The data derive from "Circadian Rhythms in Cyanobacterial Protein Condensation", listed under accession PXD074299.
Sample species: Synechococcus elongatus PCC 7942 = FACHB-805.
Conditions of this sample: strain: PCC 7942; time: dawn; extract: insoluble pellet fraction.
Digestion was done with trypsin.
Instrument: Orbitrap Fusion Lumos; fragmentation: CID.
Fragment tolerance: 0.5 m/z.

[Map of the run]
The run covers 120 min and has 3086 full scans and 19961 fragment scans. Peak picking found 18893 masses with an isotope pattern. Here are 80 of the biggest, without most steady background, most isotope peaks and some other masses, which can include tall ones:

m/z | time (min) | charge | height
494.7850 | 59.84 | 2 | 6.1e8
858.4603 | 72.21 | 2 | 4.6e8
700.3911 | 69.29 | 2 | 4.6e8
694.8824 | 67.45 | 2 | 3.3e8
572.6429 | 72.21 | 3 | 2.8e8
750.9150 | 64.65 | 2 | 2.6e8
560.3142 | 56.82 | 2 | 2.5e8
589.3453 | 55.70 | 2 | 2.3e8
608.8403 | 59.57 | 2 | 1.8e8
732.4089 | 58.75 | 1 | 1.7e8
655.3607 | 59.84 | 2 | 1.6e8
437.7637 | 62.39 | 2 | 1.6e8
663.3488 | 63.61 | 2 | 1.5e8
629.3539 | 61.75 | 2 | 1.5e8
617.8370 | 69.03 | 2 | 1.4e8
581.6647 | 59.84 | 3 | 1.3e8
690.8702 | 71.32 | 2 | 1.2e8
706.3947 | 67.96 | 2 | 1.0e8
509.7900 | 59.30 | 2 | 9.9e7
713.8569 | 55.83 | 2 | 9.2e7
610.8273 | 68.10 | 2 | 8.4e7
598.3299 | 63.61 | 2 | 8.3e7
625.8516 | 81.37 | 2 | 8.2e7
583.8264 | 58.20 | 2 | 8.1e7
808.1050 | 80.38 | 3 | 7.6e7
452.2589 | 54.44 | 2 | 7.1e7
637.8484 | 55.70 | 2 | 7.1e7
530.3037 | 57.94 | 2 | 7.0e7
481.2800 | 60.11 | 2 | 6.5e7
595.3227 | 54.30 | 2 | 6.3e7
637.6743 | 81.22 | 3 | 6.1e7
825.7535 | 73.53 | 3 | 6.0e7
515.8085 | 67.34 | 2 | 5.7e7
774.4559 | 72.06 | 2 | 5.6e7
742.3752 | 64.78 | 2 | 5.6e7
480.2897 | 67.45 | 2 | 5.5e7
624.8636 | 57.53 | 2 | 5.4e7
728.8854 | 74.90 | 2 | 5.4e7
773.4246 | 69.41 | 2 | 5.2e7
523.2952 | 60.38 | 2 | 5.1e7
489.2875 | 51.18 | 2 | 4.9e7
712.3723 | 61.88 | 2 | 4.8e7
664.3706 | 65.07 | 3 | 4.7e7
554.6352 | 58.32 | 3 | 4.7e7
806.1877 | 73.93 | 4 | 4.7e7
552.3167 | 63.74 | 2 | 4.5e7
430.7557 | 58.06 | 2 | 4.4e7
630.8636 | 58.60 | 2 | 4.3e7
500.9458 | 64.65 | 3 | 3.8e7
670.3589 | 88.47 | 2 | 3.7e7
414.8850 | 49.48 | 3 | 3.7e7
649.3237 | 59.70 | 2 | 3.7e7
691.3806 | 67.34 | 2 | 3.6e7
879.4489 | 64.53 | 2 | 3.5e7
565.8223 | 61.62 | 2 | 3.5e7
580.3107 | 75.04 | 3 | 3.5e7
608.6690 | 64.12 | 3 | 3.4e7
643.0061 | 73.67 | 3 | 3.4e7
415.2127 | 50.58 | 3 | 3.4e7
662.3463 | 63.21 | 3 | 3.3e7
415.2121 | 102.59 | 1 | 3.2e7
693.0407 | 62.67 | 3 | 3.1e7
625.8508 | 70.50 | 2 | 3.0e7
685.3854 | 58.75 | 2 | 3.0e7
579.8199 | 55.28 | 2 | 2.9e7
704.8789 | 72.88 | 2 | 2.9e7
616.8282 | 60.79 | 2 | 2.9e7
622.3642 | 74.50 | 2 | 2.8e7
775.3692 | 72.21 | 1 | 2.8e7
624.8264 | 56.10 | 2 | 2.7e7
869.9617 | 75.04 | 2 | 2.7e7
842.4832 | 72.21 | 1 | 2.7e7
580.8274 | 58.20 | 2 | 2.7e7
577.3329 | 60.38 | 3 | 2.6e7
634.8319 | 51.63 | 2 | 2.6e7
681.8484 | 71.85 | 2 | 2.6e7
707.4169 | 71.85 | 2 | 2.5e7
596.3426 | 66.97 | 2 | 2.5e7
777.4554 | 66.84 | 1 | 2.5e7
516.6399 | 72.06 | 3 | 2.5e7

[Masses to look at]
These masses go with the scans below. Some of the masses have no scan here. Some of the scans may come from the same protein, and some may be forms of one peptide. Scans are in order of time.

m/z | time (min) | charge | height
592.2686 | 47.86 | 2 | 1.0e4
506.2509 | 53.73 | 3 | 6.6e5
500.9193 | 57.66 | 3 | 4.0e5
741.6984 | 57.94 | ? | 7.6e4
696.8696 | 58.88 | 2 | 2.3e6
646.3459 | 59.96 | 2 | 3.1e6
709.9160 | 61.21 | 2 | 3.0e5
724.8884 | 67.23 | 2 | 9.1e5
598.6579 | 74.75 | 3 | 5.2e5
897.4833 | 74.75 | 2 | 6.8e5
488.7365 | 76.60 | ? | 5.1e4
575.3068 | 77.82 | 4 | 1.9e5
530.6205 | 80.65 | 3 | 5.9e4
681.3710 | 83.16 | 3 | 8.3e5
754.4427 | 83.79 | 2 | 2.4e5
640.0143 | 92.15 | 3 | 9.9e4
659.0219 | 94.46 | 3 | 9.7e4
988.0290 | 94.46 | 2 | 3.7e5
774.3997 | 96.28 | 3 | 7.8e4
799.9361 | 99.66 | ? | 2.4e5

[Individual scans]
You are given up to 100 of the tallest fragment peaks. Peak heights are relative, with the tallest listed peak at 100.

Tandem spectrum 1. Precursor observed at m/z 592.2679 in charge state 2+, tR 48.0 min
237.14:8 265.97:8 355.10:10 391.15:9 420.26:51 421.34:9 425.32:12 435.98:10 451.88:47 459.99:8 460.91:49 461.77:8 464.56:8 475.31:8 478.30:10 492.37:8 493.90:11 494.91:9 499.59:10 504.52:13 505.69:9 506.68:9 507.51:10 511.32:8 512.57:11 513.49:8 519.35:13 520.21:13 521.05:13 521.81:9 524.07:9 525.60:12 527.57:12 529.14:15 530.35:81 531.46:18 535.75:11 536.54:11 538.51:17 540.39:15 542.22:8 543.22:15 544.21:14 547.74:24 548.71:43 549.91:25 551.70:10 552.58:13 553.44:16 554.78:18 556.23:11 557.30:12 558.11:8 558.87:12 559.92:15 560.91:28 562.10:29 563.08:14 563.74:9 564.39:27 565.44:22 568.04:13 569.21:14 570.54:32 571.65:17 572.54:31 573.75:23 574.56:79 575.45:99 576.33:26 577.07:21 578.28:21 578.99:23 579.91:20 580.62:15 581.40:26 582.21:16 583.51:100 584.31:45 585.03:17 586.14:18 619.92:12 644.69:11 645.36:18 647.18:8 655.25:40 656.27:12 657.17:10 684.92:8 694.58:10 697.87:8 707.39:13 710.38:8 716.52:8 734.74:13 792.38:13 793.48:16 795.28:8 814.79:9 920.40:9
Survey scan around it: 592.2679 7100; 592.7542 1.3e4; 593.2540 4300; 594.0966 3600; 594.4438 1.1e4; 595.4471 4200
Labelled peaks: nothing assigned
Candidate: unassigned

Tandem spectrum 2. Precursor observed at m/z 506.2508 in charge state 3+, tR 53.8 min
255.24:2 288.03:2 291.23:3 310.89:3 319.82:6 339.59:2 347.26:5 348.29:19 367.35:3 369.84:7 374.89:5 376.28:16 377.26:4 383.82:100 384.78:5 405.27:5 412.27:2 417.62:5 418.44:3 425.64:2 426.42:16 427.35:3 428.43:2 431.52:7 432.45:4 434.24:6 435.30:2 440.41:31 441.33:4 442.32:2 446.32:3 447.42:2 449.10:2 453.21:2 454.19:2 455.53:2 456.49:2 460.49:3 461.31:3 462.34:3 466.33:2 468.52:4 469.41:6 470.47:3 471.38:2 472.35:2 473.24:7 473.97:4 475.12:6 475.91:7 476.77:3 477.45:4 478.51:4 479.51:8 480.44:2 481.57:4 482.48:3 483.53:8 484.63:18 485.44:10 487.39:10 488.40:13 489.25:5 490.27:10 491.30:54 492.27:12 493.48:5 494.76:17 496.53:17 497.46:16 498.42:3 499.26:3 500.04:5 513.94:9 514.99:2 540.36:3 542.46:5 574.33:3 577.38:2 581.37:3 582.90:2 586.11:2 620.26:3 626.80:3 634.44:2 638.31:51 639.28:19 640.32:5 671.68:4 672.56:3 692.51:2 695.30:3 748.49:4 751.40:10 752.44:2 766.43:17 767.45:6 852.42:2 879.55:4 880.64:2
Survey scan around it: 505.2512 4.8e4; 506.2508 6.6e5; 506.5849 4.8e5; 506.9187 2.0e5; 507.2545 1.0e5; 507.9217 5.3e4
Labelled peaks: 347.26: y3; 434.24: y4; 491.30: y5; 638.31: y6; 751.40: y7; 376.28: y7(2+); 466.33: b2; 581.37: b3; 348.29: b4(2+); 766.43: b5; 383.82: b5(2+); 879.55: b6; 440.41: b6(2+); 513.94: b7(2+); 492.27: y5 13C; 639.28: y6 13C; 752.44: y7 13C; 767.45: b5 13C; 880.64: b6 13C
Candidate: [TMT6plex]-HVDNALM[Oxidation]GSGDR (confidence 99%)

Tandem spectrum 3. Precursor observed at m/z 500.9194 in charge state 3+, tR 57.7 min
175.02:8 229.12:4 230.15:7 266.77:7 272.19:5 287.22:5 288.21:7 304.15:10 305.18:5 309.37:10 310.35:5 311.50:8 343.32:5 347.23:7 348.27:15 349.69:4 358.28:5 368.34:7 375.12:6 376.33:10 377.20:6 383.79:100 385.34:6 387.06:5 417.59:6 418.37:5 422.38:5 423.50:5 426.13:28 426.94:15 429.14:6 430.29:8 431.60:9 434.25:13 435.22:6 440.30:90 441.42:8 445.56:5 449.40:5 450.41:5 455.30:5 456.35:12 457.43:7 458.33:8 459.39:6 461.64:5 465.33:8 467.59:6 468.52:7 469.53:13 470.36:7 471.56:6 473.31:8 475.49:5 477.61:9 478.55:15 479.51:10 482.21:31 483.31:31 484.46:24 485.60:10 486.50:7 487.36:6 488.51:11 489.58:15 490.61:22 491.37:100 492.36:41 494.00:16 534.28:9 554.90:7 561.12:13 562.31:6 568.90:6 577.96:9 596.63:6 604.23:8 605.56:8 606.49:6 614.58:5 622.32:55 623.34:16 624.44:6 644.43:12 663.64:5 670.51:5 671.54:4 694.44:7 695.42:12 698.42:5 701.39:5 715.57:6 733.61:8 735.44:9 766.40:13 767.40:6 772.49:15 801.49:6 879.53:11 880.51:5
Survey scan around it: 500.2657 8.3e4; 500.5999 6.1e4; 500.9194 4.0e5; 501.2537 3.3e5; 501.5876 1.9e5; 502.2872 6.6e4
Compared with scan 2, this peptide measures about 15.99 Da lighter. The peaks in common include scan 2's b4(2+), b5, b5(2+), b6, b6(2+), y3, y4 and y5. Shifted by that mass: that scan's y6 to 622.32, y7 to 735.44.
Labelled peaks: 347.23: y3; 434.25: y4; 491.37: y5; 622.32: y6; 735.44: y7; 695.42: b4; 348.27: b4(2+); 766.40: b5; 383.79: b5(2+); 879.53: b6; 440.30: b6(2+); 534.28: b8(2+); 577.96: b9(2+); 272.19: y2-H2O; 492.36: y5 13C; 623.34: y6 13C; 767.40: b5 13C; 880.51: b6 13C
Candidate: [TMT6plex]-HVDNALMGSGDR (confidence 99%)

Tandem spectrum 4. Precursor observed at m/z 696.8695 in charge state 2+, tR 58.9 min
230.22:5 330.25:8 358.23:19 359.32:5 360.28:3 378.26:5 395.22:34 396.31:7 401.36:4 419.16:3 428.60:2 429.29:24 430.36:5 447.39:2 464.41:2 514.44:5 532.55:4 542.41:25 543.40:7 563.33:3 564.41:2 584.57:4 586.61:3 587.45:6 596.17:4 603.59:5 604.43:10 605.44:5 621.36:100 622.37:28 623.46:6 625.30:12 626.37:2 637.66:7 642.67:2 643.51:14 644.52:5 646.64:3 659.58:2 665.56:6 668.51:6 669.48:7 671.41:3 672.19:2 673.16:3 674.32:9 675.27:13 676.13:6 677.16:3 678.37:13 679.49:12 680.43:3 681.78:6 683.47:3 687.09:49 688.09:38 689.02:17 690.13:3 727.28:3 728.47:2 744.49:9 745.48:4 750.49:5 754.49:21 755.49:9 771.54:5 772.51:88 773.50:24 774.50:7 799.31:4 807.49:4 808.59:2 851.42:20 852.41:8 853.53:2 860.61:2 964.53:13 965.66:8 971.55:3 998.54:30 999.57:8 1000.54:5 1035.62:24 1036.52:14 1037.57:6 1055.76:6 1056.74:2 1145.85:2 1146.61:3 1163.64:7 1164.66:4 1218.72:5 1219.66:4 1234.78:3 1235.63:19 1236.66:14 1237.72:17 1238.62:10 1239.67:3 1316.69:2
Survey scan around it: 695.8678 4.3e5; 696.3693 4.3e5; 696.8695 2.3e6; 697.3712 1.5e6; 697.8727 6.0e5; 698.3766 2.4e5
Labelled peaks: 395.22: y3; 621.36: y5; 750.49: y6; 851.42: y7; 964.53: y8; 1035.62: y9; 358.23: b1; 429.29: b2; 542.41: b3; 643.51: b4; 772.51: b5; 998.54: b7; 1218.72: b9; 378.26: y3-NH3; 625.30: b4-H2O; 754.49: b5-H2O; 330.25: a1; 401.36: a2; 514.44: a3; 744.49: a5; 359.32: b1 13C; 396.31: y3 13C; 430.36: b2 13C; 543.40: b3 13C; 622.37: y5 13C; 644.52: b4 13C; 773.50: b5 13C; 852.41: y7 13C; 965.66: y8 13C; 999.57: b7 13C; 1036.52: y9 13C; 1219.66: b9 13C
Candidate: [TMT6plex]-QAITEPEGYR (confidence 99%)

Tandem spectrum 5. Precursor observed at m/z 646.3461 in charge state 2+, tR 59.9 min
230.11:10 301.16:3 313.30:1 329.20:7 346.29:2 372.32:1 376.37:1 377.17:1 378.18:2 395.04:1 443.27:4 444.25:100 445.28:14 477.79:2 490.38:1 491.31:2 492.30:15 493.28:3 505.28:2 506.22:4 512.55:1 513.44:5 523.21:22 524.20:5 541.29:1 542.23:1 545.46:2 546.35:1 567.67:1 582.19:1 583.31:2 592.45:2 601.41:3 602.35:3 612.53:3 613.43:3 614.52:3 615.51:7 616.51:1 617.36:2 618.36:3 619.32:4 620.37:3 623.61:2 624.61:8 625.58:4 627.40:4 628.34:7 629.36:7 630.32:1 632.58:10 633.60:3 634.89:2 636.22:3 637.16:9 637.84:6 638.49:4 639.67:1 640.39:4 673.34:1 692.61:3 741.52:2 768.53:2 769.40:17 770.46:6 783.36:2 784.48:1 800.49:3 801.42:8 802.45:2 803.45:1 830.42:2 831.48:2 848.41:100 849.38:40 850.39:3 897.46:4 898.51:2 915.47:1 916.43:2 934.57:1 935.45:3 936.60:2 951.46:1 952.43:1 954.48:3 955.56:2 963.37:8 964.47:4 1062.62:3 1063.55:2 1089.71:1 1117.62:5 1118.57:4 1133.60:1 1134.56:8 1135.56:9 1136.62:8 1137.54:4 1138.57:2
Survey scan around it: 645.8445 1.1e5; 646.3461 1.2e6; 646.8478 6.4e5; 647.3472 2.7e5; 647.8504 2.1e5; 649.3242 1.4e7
Labelled peaks: 523.21: y4; 848.41: y7; 963.37: y8; 329.20: b1; 444.25: b2; 640.39: b4; 769.40: b5; 897.46: b6; 954.48: b7; 1117.62: b8; 506.22: y4-NH3; 830.42: y7-H2O; 301.16: a1; 513.44: a3; 637.16: parent-H2O(2+); 445.28: b2 13C; 524.20: y4 13C; 770.46: b5 13C; 849.38: y7 13C; 898.51: b6 13C; 955.56: b7 13C; 964.47: y8 13C; 1118.57: b8 13C
Candidate: [TMT6plex]-VDPVEQGYR (confidence 99%)

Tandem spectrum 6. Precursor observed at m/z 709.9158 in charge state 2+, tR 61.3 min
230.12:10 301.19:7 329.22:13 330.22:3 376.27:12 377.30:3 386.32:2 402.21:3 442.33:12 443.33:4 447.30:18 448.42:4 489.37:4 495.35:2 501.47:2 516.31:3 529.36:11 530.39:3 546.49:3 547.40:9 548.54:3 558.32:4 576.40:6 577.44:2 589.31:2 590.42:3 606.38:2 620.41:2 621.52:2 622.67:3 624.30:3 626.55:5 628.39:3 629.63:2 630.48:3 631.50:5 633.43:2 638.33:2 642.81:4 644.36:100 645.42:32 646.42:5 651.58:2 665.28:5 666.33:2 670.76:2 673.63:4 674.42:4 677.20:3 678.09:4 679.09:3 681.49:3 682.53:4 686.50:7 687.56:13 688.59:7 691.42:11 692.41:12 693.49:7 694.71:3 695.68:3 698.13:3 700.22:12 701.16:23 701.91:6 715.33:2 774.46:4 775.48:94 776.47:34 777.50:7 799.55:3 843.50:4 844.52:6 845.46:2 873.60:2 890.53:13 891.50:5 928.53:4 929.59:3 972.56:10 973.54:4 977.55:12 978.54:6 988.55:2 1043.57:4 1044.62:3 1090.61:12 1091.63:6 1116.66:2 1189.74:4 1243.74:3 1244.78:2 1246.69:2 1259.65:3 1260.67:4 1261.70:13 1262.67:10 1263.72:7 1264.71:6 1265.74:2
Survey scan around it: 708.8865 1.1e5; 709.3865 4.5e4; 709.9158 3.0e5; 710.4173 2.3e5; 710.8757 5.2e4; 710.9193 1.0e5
Labelled peaks: 376.27: y1; 447.30: y2; 576.40: y3; 775.48: y5; 890.53: y6; 977.55: y7; 1090.61: y8; 329.22: b1; 442.33: b2; 529.36: b3; 644.36: b4; 715.33: b5; 843.50: b6; 972.56: b7; 1043.57: b8; 558.32: y3-H2O; 686.50: y4-H2O; 301.19: a1; 501.47: a3; 701.16: parent-H2O(2+); 377.30: y1 13C; 443.33: b2 13C; 448.42: y2 13C; 530.39: b3 13C; 577.44: y3 13C; 645.42: b4 13C; 776.47: y5 13C; 891.50: y6 13C; 973.54: b7 13C; 978.54: y7 13C; 1044.62: b8 13C; 1091.63: y8 13C
Candidate: [TMT6plex]-VLSN[Deamidated]AQEAK[TMT6plex] (confidence 99%)

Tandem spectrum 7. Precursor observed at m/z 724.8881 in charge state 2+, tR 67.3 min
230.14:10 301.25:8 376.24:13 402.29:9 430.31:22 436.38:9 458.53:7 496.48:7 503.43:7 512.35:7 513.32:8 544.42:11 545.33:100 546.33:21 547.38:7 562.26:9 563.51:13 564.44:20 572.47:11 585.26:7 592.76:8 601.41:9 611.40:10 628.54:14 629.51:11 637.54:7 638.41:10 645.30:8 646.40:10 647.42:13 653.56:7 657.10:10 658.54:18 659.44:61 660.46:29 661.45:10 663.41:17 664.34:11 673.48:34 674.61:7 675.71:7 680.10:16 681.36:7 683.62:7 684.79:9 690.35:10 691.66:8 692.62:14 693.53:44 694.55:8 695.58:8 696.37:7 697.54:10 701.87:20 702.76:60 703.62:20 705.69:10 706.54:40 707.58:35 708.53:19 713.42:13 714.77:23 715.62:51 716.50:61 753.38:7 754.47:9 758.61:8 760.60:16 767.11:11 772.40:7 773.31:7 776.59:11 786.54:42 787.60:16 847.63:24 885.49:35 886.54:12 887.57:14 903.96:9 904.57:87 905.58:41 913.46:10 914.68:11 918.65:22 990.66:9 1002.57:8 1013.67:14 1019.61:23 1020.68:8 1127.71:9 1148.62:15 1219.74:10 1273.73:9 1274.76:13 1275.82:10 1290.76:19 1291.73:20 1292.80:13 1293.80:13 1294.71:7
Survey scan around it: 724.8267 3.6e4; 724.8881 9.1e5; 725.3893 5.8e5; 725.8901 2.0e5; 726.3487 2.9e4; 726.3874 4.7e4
Labelled peaks: 436.38: y3; 564.44: y4; 663.41: y5; 776.59: y6; 904.57: y7; 1019.61: y8; 1148.62: y9; 301.25: b1; 430.31: b2; 545.33: b3; 673.48: b4; 786.54: b5; 885.49: b6; 1013.67: b7; 1127.71: b8; 1274.76: b9; 646.40: y5-NH3; 887.57: y7-NH3; 1002.57: y8-NH3; 402.29: a2; 715.62: parent-H2O(2+); 674.61: b4 13C; 787.60: b5 13C; 886.54: b6 13C; 905.58: y7 13C; 1020.68: y8 13C; 1275.82: b9 13C
Candidate: [TMT6plex]-AEDQIVQNFR (confidence 99%)

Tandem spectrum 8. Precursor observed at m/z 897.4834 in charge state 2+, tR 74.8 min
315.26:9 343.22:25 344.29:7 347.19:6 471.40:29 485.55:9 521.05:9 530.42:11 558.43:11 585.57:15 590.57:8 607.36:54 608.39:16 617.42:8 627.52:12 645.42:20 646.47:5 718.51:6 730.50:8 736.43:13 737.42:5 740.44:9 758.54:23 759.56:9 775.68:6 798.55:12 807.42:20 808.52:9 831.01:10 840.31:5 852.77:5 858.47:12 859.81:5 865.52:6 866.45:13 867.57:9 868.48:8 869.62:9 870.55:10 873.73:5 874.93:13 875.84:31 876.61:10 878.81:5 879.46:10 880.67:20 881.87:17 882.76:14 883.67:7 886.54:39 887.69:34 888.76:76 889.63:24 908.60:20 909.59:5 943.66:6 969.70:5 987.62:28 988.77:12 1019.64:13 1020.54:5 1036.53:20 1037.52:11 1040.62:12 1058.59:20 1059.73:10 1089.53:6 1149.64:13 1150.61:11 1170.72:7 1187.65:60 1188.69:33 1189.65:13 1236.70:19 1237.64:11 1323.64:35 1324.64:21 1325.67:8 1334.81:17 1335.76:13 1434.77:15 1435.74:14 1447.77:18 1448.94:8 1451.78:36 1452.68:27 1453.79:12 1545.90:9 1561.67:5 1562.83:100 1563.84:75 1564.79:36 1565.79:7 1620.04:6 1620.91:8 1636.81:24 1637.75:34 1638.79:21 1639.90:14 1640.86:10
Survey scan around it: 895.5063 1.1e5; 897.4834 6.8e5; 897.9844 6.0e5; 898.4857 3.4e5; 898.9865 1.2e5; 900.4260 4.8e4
Labelled peaks: 347.19: y3; 607.36: y5; 736.43: y6; 807.42: y7; 908.60: y8; 1036.53: y9; 1149.64: y10; 1236.70: y11; 1323.64: y12; 1451.78: y13; 343.22: b1; 471.40: b2; 558.43: b3; 645.42: b4; 758.54: b5; 886.54: b6; 987.62: b7; 1058.59: b8; 1187.65: b9; 1334.81: b10; 1447.77: b11; 1562.83: b12; 1620.04: b13; 718.51: y6-H2O; 1434.77: y13-NH3; 740.44: b5-H2O; 869.62: b6-NH3; 969.70: b7-H2O; 1040.62: b8-H2O; 1170.72: b9-NH3; 1545.90: b12-NH3; 315.26: a1; 530.42: a3; 617.42: a4; 730.50: a5; 858.47: a6; 888.76: parent-H2O(2+); 608.39: y5 13C; 646.47: b4 13C; 737.42: y6 13C; 759.56: b5 13C; 808.52: y7 13C; 909.59: y8 13C; 988.77: b7 13C; 1037.52: y9 13C; 1059.73: b8 13C; 1150.61: y10 13C; 1188.69: b9 13C; 1237.64: y11 13C; 1324.64: y12 13C; 1335.76: b10 13C; 1435.74: y13-NH3 13C; 1448.94: b11 13C; 1452.68: y13 13C; 1563.84: b12 13C; 1620.91: b13 13C
Candidate: [TMT6plex]-IQSSLQTAEFIDGR (confidence 99%)

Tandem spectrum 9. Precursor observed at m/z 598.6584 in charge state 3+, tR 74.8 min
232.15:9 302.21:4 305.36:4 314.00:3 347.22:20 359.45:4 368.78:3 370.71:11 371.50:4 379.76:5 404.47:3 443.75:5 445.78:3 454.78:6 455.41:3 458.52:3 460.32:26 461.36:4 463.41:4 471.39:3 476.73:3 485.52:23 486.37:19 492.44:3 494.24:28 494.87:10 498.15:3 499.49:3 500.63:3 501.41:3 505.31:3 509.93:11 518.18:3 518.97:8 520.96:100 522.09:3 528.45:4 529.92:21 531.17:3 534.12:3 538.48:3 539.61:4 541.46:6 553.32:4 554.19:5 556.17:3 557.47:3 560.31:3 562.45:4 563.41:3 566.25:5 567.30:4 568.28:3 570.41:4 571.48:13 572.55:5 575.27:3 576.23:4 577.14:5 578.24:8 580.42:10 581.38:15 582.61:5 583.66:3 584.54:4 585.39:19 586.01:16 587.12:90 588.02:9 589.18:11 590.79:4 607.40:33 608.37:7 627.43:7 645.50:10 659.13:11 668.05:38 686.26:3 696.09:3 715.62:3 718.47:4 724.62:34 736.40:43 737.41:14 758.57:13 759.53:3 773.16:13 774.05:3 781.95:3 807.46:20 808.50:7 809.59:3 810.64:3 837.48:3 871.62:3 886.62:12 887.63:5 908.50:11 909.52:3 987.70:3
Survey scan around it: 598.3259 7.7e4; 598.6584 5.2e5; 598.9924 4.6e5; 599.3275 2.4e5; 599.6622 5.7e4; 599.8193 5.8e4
Same neutral mass as scan 8, in a different charge state and at about the same time. Recurring here: scan 8's b5, b6, b7, y3, y5, y6, y7 and y8.
Labelled peaks: 232.15: y2; 347.22: y3; 460.32: y4; 607.40: y5; 736.40: y6; 807.46: y7; 908.50: y8; 454.78: y8(2+); 471.39: b2; 645.50: b4; 758.57: b5; 886.62: b6; 987.70: b7; 494.24: b7(2+); 529.92: b8(2+); 668.05: b10(2+); 724.62: b11(2+); 509.93: y9-H2O(2+); 627.43: b4-H2O; 485.52: b7-H2O(2+); 520.96: b8-H2O(2+); 585.39: b9-H2O(2+); 659.13: b10-H2O(2+); 773.16: b12-H2O(2+); 461.36: y4 13C; 608.37: y5 13C; 737.41: y6 13C; 759.53: b5 13C; 808.50: y7 13C; 887.63: b6 13C; 909.52: y8 13C
Candidate: [TMT6plex]-IQSSLQTAEFIDGR (confidence 99%)

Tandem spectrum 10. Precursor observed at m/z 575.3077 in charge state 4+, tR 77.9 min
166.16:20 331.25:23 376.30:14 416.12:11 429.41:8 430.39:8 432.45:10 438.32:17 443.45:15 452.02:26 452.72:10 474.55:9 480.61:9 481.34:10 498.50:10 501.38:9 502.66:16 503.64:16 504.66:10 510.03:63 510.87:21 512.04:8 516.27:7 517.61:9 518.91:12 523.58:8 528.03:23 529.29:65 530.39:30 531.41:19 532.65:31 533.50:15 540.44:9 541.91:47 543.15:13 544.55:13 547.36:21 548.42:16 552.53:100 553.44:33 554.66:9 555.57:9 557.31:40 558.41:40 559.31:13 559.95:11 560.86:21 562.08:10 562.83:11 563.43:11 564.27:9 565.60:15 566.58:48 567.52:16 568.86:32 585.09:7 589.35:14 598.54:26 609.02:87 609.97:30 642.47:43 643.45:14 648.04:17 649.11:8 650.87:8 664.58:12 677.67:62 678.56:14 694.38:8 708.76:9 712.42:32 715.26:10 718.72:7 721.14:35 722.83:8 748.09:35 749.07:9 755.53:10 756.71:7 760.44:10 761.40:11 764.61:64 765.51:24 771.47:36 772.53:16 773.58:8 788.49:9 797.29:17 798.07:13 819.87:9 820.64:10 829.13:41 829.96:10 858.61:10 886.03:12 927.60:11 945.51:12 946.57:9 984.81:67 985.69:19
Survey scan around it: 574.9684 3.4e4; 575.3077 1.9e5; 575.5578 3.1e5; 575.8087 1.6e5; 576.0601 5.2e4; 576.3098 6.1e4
Labelled peaks: 331.25: y2; 552.53: y9(2+); 609.02: y10(2+); 677.67: y11(2+); 721.14: y12(2+); 764.61: y13(2+); 510.03: y13(3+); 829.13: y14(2+); 416.12: b2; 529.29: b3; 642.47: b4; 771.47: b5; 858.61: b6; 945.51: b7; 541.91: b8(2+); 598.54: b9(2+); 648.04: b10(2+); 712.42: b11(2+); 748.09: b12(2+); 984.81: b16(2+); 501.38: a3; 530.39: b3 13C; 643.45: b4 13C; 772.53: b5 13C; 946.57: b7 13C
Candidate: [TMT6plex]-EGILESSHLVEAVVC[Carbamidomethyl]DRR (confidence 99%)

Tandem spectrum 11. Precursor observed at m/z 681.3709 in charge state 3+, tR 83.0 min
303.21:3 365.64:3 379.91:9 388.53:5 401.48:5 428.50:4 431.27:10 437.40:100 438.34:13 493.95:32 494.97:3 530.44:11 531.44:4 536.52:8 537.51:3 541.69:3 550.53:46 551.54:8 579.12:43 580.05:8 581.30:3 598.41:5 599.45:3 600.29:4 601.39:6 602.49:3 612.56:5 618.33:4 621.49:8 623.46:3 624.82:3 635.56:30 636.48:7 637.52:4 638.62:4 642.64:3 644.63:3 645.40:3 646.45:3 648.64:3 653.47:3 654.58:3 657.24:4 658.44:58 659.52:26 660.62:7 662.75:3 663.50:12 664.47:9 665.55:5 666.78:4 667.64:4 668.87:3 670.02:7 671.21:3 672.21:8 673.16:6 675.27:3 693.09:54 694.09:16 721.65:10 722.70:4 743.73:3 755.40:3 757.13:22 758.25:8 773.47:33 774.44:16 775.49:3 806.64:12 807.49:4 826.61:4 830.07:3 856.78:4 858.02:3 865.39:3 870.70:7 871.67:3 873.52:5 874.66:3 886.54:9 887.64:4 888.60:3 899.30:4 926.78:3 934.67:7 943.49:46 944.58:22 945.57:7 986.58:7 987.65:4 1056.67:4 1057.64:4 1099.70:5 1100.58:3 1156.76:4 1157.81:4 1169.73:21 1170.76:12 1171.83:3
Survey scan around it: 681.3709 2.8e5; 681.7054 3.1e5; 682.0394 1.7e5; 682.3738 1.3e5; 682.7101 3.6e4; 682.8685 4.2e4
Labelled peaks: 303.21: y3; 431.27: y4; 530.44: y5; 658.44: y7; 773.47: y8; 886.54: y9; 943.49: y10; 1056.67: y11; 1169.73: y12; 379.91: b4(2+); 873.52: b5; 437.40: b5(2+); 986.58: b6; 493.95: b6(2+); 1099.70: b7; 550.53: b7(2+); 1156.76: b8; 579.12: b8(2+); 635.56: b9(2+); 693.09: b10(2+); 721.65: b11(2+); 757.13: b12(2+); 806.64: b13(2+); 531.44: y5 13C; 659.52: y7 13C; 774.44: y8 13C; 874.66: b5 13C; 887.64: y9 13C; 944.58: y10 13C; 987.65: b6 13C; 1100.58: b7 13C; 1157.81: b8 13C; 1170.76: y12 13C
Candidate: [TMT6plex]-RGWEDLLGLDGAVQGAR (confidence 99%)

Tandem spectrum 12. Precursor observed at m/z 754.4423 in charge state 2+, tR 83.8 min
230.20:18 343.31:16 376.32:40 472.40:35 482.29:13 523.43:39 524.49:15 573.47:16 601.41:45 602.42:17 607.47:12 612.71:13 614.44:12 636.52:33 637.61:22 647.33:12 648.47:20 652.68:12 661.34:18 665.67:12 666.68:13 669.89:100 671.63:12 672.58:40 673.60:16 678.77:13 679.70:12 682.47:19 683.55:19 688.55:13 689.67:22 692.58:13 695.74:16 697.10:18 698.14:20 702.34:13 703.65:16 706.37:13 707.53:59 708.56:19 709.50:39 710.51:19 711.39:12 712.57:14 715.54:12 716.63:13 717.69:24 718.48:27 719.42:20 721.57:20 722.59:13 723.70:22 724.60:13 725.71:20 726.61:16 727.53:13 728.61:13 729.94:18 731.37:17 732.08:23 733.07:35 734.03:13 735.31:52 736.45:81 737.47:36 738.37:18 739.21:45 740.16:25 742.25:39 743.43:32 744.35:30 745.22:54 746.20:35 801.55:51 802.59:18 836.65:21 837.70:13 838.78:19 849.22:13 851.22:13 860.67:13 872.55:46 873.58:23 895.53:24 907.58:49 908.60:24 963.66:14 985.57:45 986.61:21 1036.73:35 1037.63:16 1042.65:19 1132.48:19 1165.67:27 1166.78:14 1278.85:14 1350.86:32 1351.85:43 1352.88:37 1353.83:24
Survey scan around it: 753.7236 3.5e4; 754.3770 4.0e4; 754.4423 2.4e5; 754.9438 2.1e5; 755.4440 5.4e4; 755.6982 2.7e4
Labelled peaks: 376.32: y1; 523.43: y2; 636.52: y3; 707.53: y4; 836.65: y5; 907.58: y6; 1036.73: y7; 1165.67: y8; 343.31: b1; 472.40: b2; 601.41: b3; 672.58: b4; 801.55: b5; 872.55: b6; 985.57: b7; 573.47: a3; 745.22: parent-H2O(2+); 524.49: y2 13C; 602.42: b3 13C; 673.60: b4 13C; 708.56: y4 13C; 802.59: b5 13C; 837.70: y5 13C; 873.58: b6 13C; 908.60: y6 13C; 986.61: b7 13C; 1037.63: y7 13C; 1166.78: y8 13C
Candidate: [TMT6plex]-LEEAEALFK[TMT6plex] (confidence 99%)

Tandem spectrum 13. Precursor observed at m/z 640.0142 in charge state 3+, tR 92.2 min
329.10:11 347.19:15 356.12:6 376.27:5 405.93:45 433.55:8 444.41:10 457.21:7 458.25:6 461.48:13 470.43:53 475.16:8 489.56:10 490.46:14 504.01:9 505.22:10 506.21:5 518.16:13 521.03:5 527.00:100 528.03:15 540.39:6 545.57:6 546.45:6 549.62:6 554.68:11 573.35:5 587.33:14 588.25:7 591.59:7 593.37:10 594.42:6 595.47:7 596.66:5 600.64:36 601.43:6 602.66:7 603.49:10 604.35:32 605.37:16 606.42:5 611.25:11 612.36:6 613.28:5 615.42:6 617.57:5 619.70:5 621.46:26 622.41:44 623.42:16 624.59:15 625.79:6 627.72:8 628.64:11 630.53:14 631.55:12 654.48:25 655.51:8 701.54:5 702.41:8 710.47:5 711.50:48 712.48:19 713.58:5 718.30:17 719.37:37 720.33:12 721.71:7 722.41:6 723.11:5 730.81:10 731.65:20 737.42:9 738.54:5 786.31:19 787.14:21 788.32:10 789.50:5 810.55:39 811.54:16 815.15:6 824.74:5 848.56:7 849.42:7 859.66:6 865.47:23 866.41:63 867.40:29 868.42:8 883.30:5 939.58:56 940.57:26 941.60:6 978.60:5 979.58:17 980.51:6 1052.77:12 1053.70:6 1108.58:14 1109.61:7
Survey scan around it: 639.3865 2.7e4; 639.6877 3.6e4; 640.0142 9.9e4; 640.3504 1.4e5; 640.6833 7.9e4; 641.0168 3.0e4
Labelled peaks: nothing assigned
Candidate: not identified

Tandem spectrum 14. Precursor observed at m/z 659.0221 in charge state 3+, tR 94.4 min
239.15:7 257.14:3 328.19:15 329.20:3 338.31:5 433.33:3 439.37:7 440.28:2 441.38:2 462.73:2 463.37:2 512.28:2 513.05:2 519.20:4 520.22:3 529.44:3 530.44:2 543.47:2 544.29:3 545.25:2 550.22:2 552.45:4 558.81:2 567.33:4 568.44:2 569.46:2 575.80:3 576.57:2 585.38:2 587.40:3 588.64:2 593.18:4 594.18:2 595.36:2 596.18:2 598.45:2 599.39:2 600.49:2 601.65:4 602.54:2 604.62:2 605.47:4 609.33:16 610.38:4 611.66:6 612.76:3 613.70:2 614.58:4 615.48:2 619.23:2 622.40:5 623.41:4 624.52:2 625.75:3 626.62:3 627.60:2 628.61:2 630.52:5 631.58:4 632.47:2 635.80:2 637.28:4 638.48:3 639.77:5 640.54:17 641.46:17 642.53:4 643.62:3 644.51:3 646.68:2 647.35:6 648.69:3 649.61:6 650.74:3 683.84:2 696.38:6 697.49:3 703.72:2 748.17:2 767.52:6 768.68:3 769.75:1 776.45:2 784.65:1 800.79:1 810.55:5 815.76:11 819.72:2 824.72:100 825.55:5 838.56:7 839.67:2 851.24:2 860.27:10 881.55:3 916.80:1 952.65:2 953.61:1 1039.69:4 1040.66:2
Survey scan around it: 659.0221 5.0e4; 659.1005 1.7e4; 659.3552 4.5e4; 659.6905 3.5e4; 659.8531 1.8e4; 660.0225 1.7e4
Labelled peaks: 338.31: y2; 439.37: y3; 552.45: y4; 609.33: y5; 767.52: y7; 838.56: y8; 824.72: y17(2+); 860.27: y18(2+); 328.19: b3; 567.33: b6; 640.54: b14(2+); 815.76: y17-H2O(2+); 440.28: y3 13C; 610.38: y5 13C; 768.68: y7 13C; 839.67: y8 13C
Candidate: [Acetyl]-TLAPAAADSLAIAASGLTYR (confidence 99%)

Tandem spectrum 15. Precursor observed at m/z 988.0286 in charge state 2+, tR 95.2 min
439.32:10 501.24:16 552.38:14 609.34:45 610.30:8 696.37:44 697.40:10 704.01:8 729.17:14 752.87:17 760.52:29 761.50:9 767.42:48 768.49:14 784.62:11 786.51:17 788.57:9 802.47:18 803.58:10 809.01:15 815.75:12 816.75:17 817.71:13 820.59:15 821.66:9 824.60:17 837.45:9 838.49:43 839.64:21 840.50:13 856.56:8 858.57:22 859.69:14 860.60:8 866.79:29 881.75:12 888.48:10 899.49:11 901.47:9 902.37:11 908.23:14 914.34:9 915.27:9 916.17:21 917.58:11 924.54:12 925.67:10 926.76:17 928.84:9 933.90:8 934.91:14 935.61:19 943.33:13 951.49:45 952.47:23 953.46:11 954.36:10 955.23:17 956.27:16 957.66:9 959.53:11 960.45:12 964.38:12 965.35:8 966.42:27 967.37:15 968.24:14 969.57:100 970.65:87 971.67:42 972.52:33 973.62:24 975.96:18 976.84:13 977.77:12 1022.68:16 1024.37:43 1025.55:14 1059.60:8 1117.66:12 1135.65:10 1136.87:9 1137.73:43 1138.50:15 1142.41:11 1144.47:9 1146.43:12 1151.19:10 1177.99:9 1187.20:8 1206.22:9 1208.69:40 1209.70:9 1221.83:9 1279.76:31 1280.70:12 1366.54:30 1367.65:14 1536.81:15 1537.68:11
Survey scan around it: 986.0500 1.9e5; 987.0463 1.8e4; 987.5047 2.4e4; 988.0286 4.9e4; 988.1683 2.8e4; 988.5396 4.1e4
Same neutral mass as scan 14, at another charge. Shared peaks include that scan's y3, y4, y5, y7, y8 and y17(2+).
Labelled peaks: 439.32: y3; 552.38: y4; 609.34: y5; 696.37: y6; 767.42: y7; 838.49: y8; 951.49: y9; 1022.68: y10; 1135.65: y11; 824.60: y17(2+); 1137.73: b12; 1208.69: b13; 1279.76: b14; 1536.81: b17; 1117.66: y11-H2O; 610.30: y5 13C; 697.40: y6 13C; 768.49: y7 13C; 839.64: y8 13C; 952.47: y9 13C; 1209.70: b13 13C; 1280.70: b14 13C; 1537.68: b17 13C
Candidate: [Acetyl]-TLAPAAADSLAIAASGLTYR (confidence 99%)

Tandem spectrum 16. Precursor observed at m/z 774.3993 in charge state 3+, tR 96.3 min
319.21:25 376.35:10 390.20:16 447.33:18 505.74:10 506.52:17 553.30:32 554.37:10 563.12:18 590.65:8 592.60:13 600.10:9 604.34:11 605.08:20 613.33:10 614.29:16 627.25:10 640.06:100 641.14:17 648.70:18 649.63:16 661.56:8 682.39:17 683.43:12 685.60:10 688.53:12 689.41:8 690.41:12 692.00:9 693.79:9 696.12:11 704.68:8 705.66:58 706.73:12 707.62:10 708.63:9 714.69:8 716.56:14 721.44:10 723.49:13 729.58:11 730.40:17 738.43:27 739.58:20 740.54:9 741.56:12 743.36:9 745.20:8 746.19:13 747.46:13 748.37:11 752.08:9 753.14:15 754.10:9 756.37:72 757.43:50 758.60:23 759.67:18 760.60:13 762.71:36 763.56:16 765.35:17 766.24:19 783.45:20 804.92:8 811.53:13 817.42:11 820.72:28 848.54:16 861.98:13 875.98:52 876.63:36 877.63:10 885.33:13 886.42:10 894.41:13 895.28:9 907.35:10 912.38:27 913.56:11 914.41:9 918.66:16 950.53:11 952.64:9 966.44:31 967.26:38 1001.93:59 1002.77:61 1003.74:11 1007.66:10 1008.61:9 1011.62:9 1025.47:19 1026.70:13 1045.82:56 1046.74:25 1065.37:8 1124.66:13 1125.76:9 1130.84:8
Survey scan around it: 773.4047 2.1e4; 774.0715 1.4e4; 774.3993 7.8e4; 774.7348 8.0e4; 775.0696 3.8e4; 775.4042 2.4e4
Labelled peaks: 319.21: y3; 390.20: y4; 553.30: y5; 682.39: y6; 783.45: y7; 912.38: y8; 1025.47: y9; 848.54: b6; 1124.66: b8; 613.33: b9(2+); 705.66: b11(2+); 966.44: b15(2+); 1001.93: b16(2+); 1045.82: b17(2+); 765.35: y7-H2O; 894.41: y8-H2O; 640.06: b10-H2O(2+); 875.98: b14-H2O(2+); 554.37: y5 13C; 895.28: y8-H2O 13C; 913.56: y8 13C; 1125.76: b8 13C
Candidate: [TMT6plex]-AYEAALYITALETEYASGR (confidence 99%)

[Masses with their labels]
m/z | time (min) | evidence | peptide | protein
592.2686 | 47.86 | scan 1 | unknown | -
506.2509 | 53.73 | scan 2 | [TMT6plex]-HVDNALM[Oxidation]GSGDR | Synpcc7942_0015
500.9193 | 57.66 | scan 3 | [TMT6plex]-HVDNALMGSGDR | Synpcc7942_0015
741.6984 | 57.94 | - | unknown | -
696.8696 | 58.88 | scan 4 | [TMT6plex]-QAITEPEGYR | PDZ/DHR/GLGF (Q31NE5)
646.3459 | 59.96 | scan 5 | [TMT6plex]-VDPVEQGYR | Synpcc7942_0015
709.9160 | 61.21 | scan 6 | [TMT6plex]-VLSN[Deamidated]AQEAK[TMT6plex] | glmS
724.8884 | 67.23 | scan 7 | [TMT6plex]-AEDQIVQNFR | pxcA
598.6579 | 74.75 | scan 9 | [TMT6plex]-IQSSLQTAEFIDGR | Synpcc7942_0015
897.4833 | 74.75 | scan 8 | [TMT6plex]-IQSSLQTAEFIDGR | Synpcc7942_0015
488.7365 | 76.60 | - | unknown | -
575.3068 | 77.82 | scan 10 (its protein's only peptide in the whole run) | [TMT6plex]-EGILESSHLVEAVVC[Carbamidomethyl]DRR | Asparaginase (Q31RX1) (rests on one peptide)
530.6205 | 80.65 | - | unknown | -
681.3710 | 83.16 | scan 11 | [TMT6plex]-RGWEDLLGLDGAVQGAR | Uncharacterized protein (Q31M14)
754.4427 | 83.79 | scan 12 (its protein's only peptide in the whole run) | [TMT6plex]-LEEAEALFK[TMT6plex] | MEKHLA domain-containing protein (Q31RL9) (rests on one peptide)
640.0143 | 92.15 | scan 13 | unknown | -
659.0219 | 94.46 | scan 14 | [Acetyl]-TLAPAAADSLAIAASGLTYR | PDZ/DHR/GLGF (Q31NE5)
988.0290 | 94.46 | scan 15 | [Acetyl]-TLAPAAADSLAIAASGLTYR | PDZ/DHR/GLGF (Q31NE5)
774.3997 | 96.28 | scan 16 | [TMT6plex]-AYEAALYITALETEYASGR | pxcA
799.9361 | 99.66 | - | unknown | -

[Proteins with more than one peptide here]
- Scans 2, 3, 5, 8 and 9: 3 peptides of PKHD-type hydroxylase Synpcc7942_0015 (Synpcc7942_0015, Q31SC2). These scans cover residues 17-30, 96-107 and 159-167 of its 223 residues.
- Scans 4, 14 and 15: 2 peptides of PDZ/DHR/GLGF (Synpcc7942_1394, Q31NE5). These scans cover residues 2-21 and 260-269 of its 587 residues.
- Scans 7 and 16: 2 peptides of Proton extrusion protein PxcA (pxcA, Q31PJ8). These scans cover residues 29-47 and 182-191 of its 421 residues.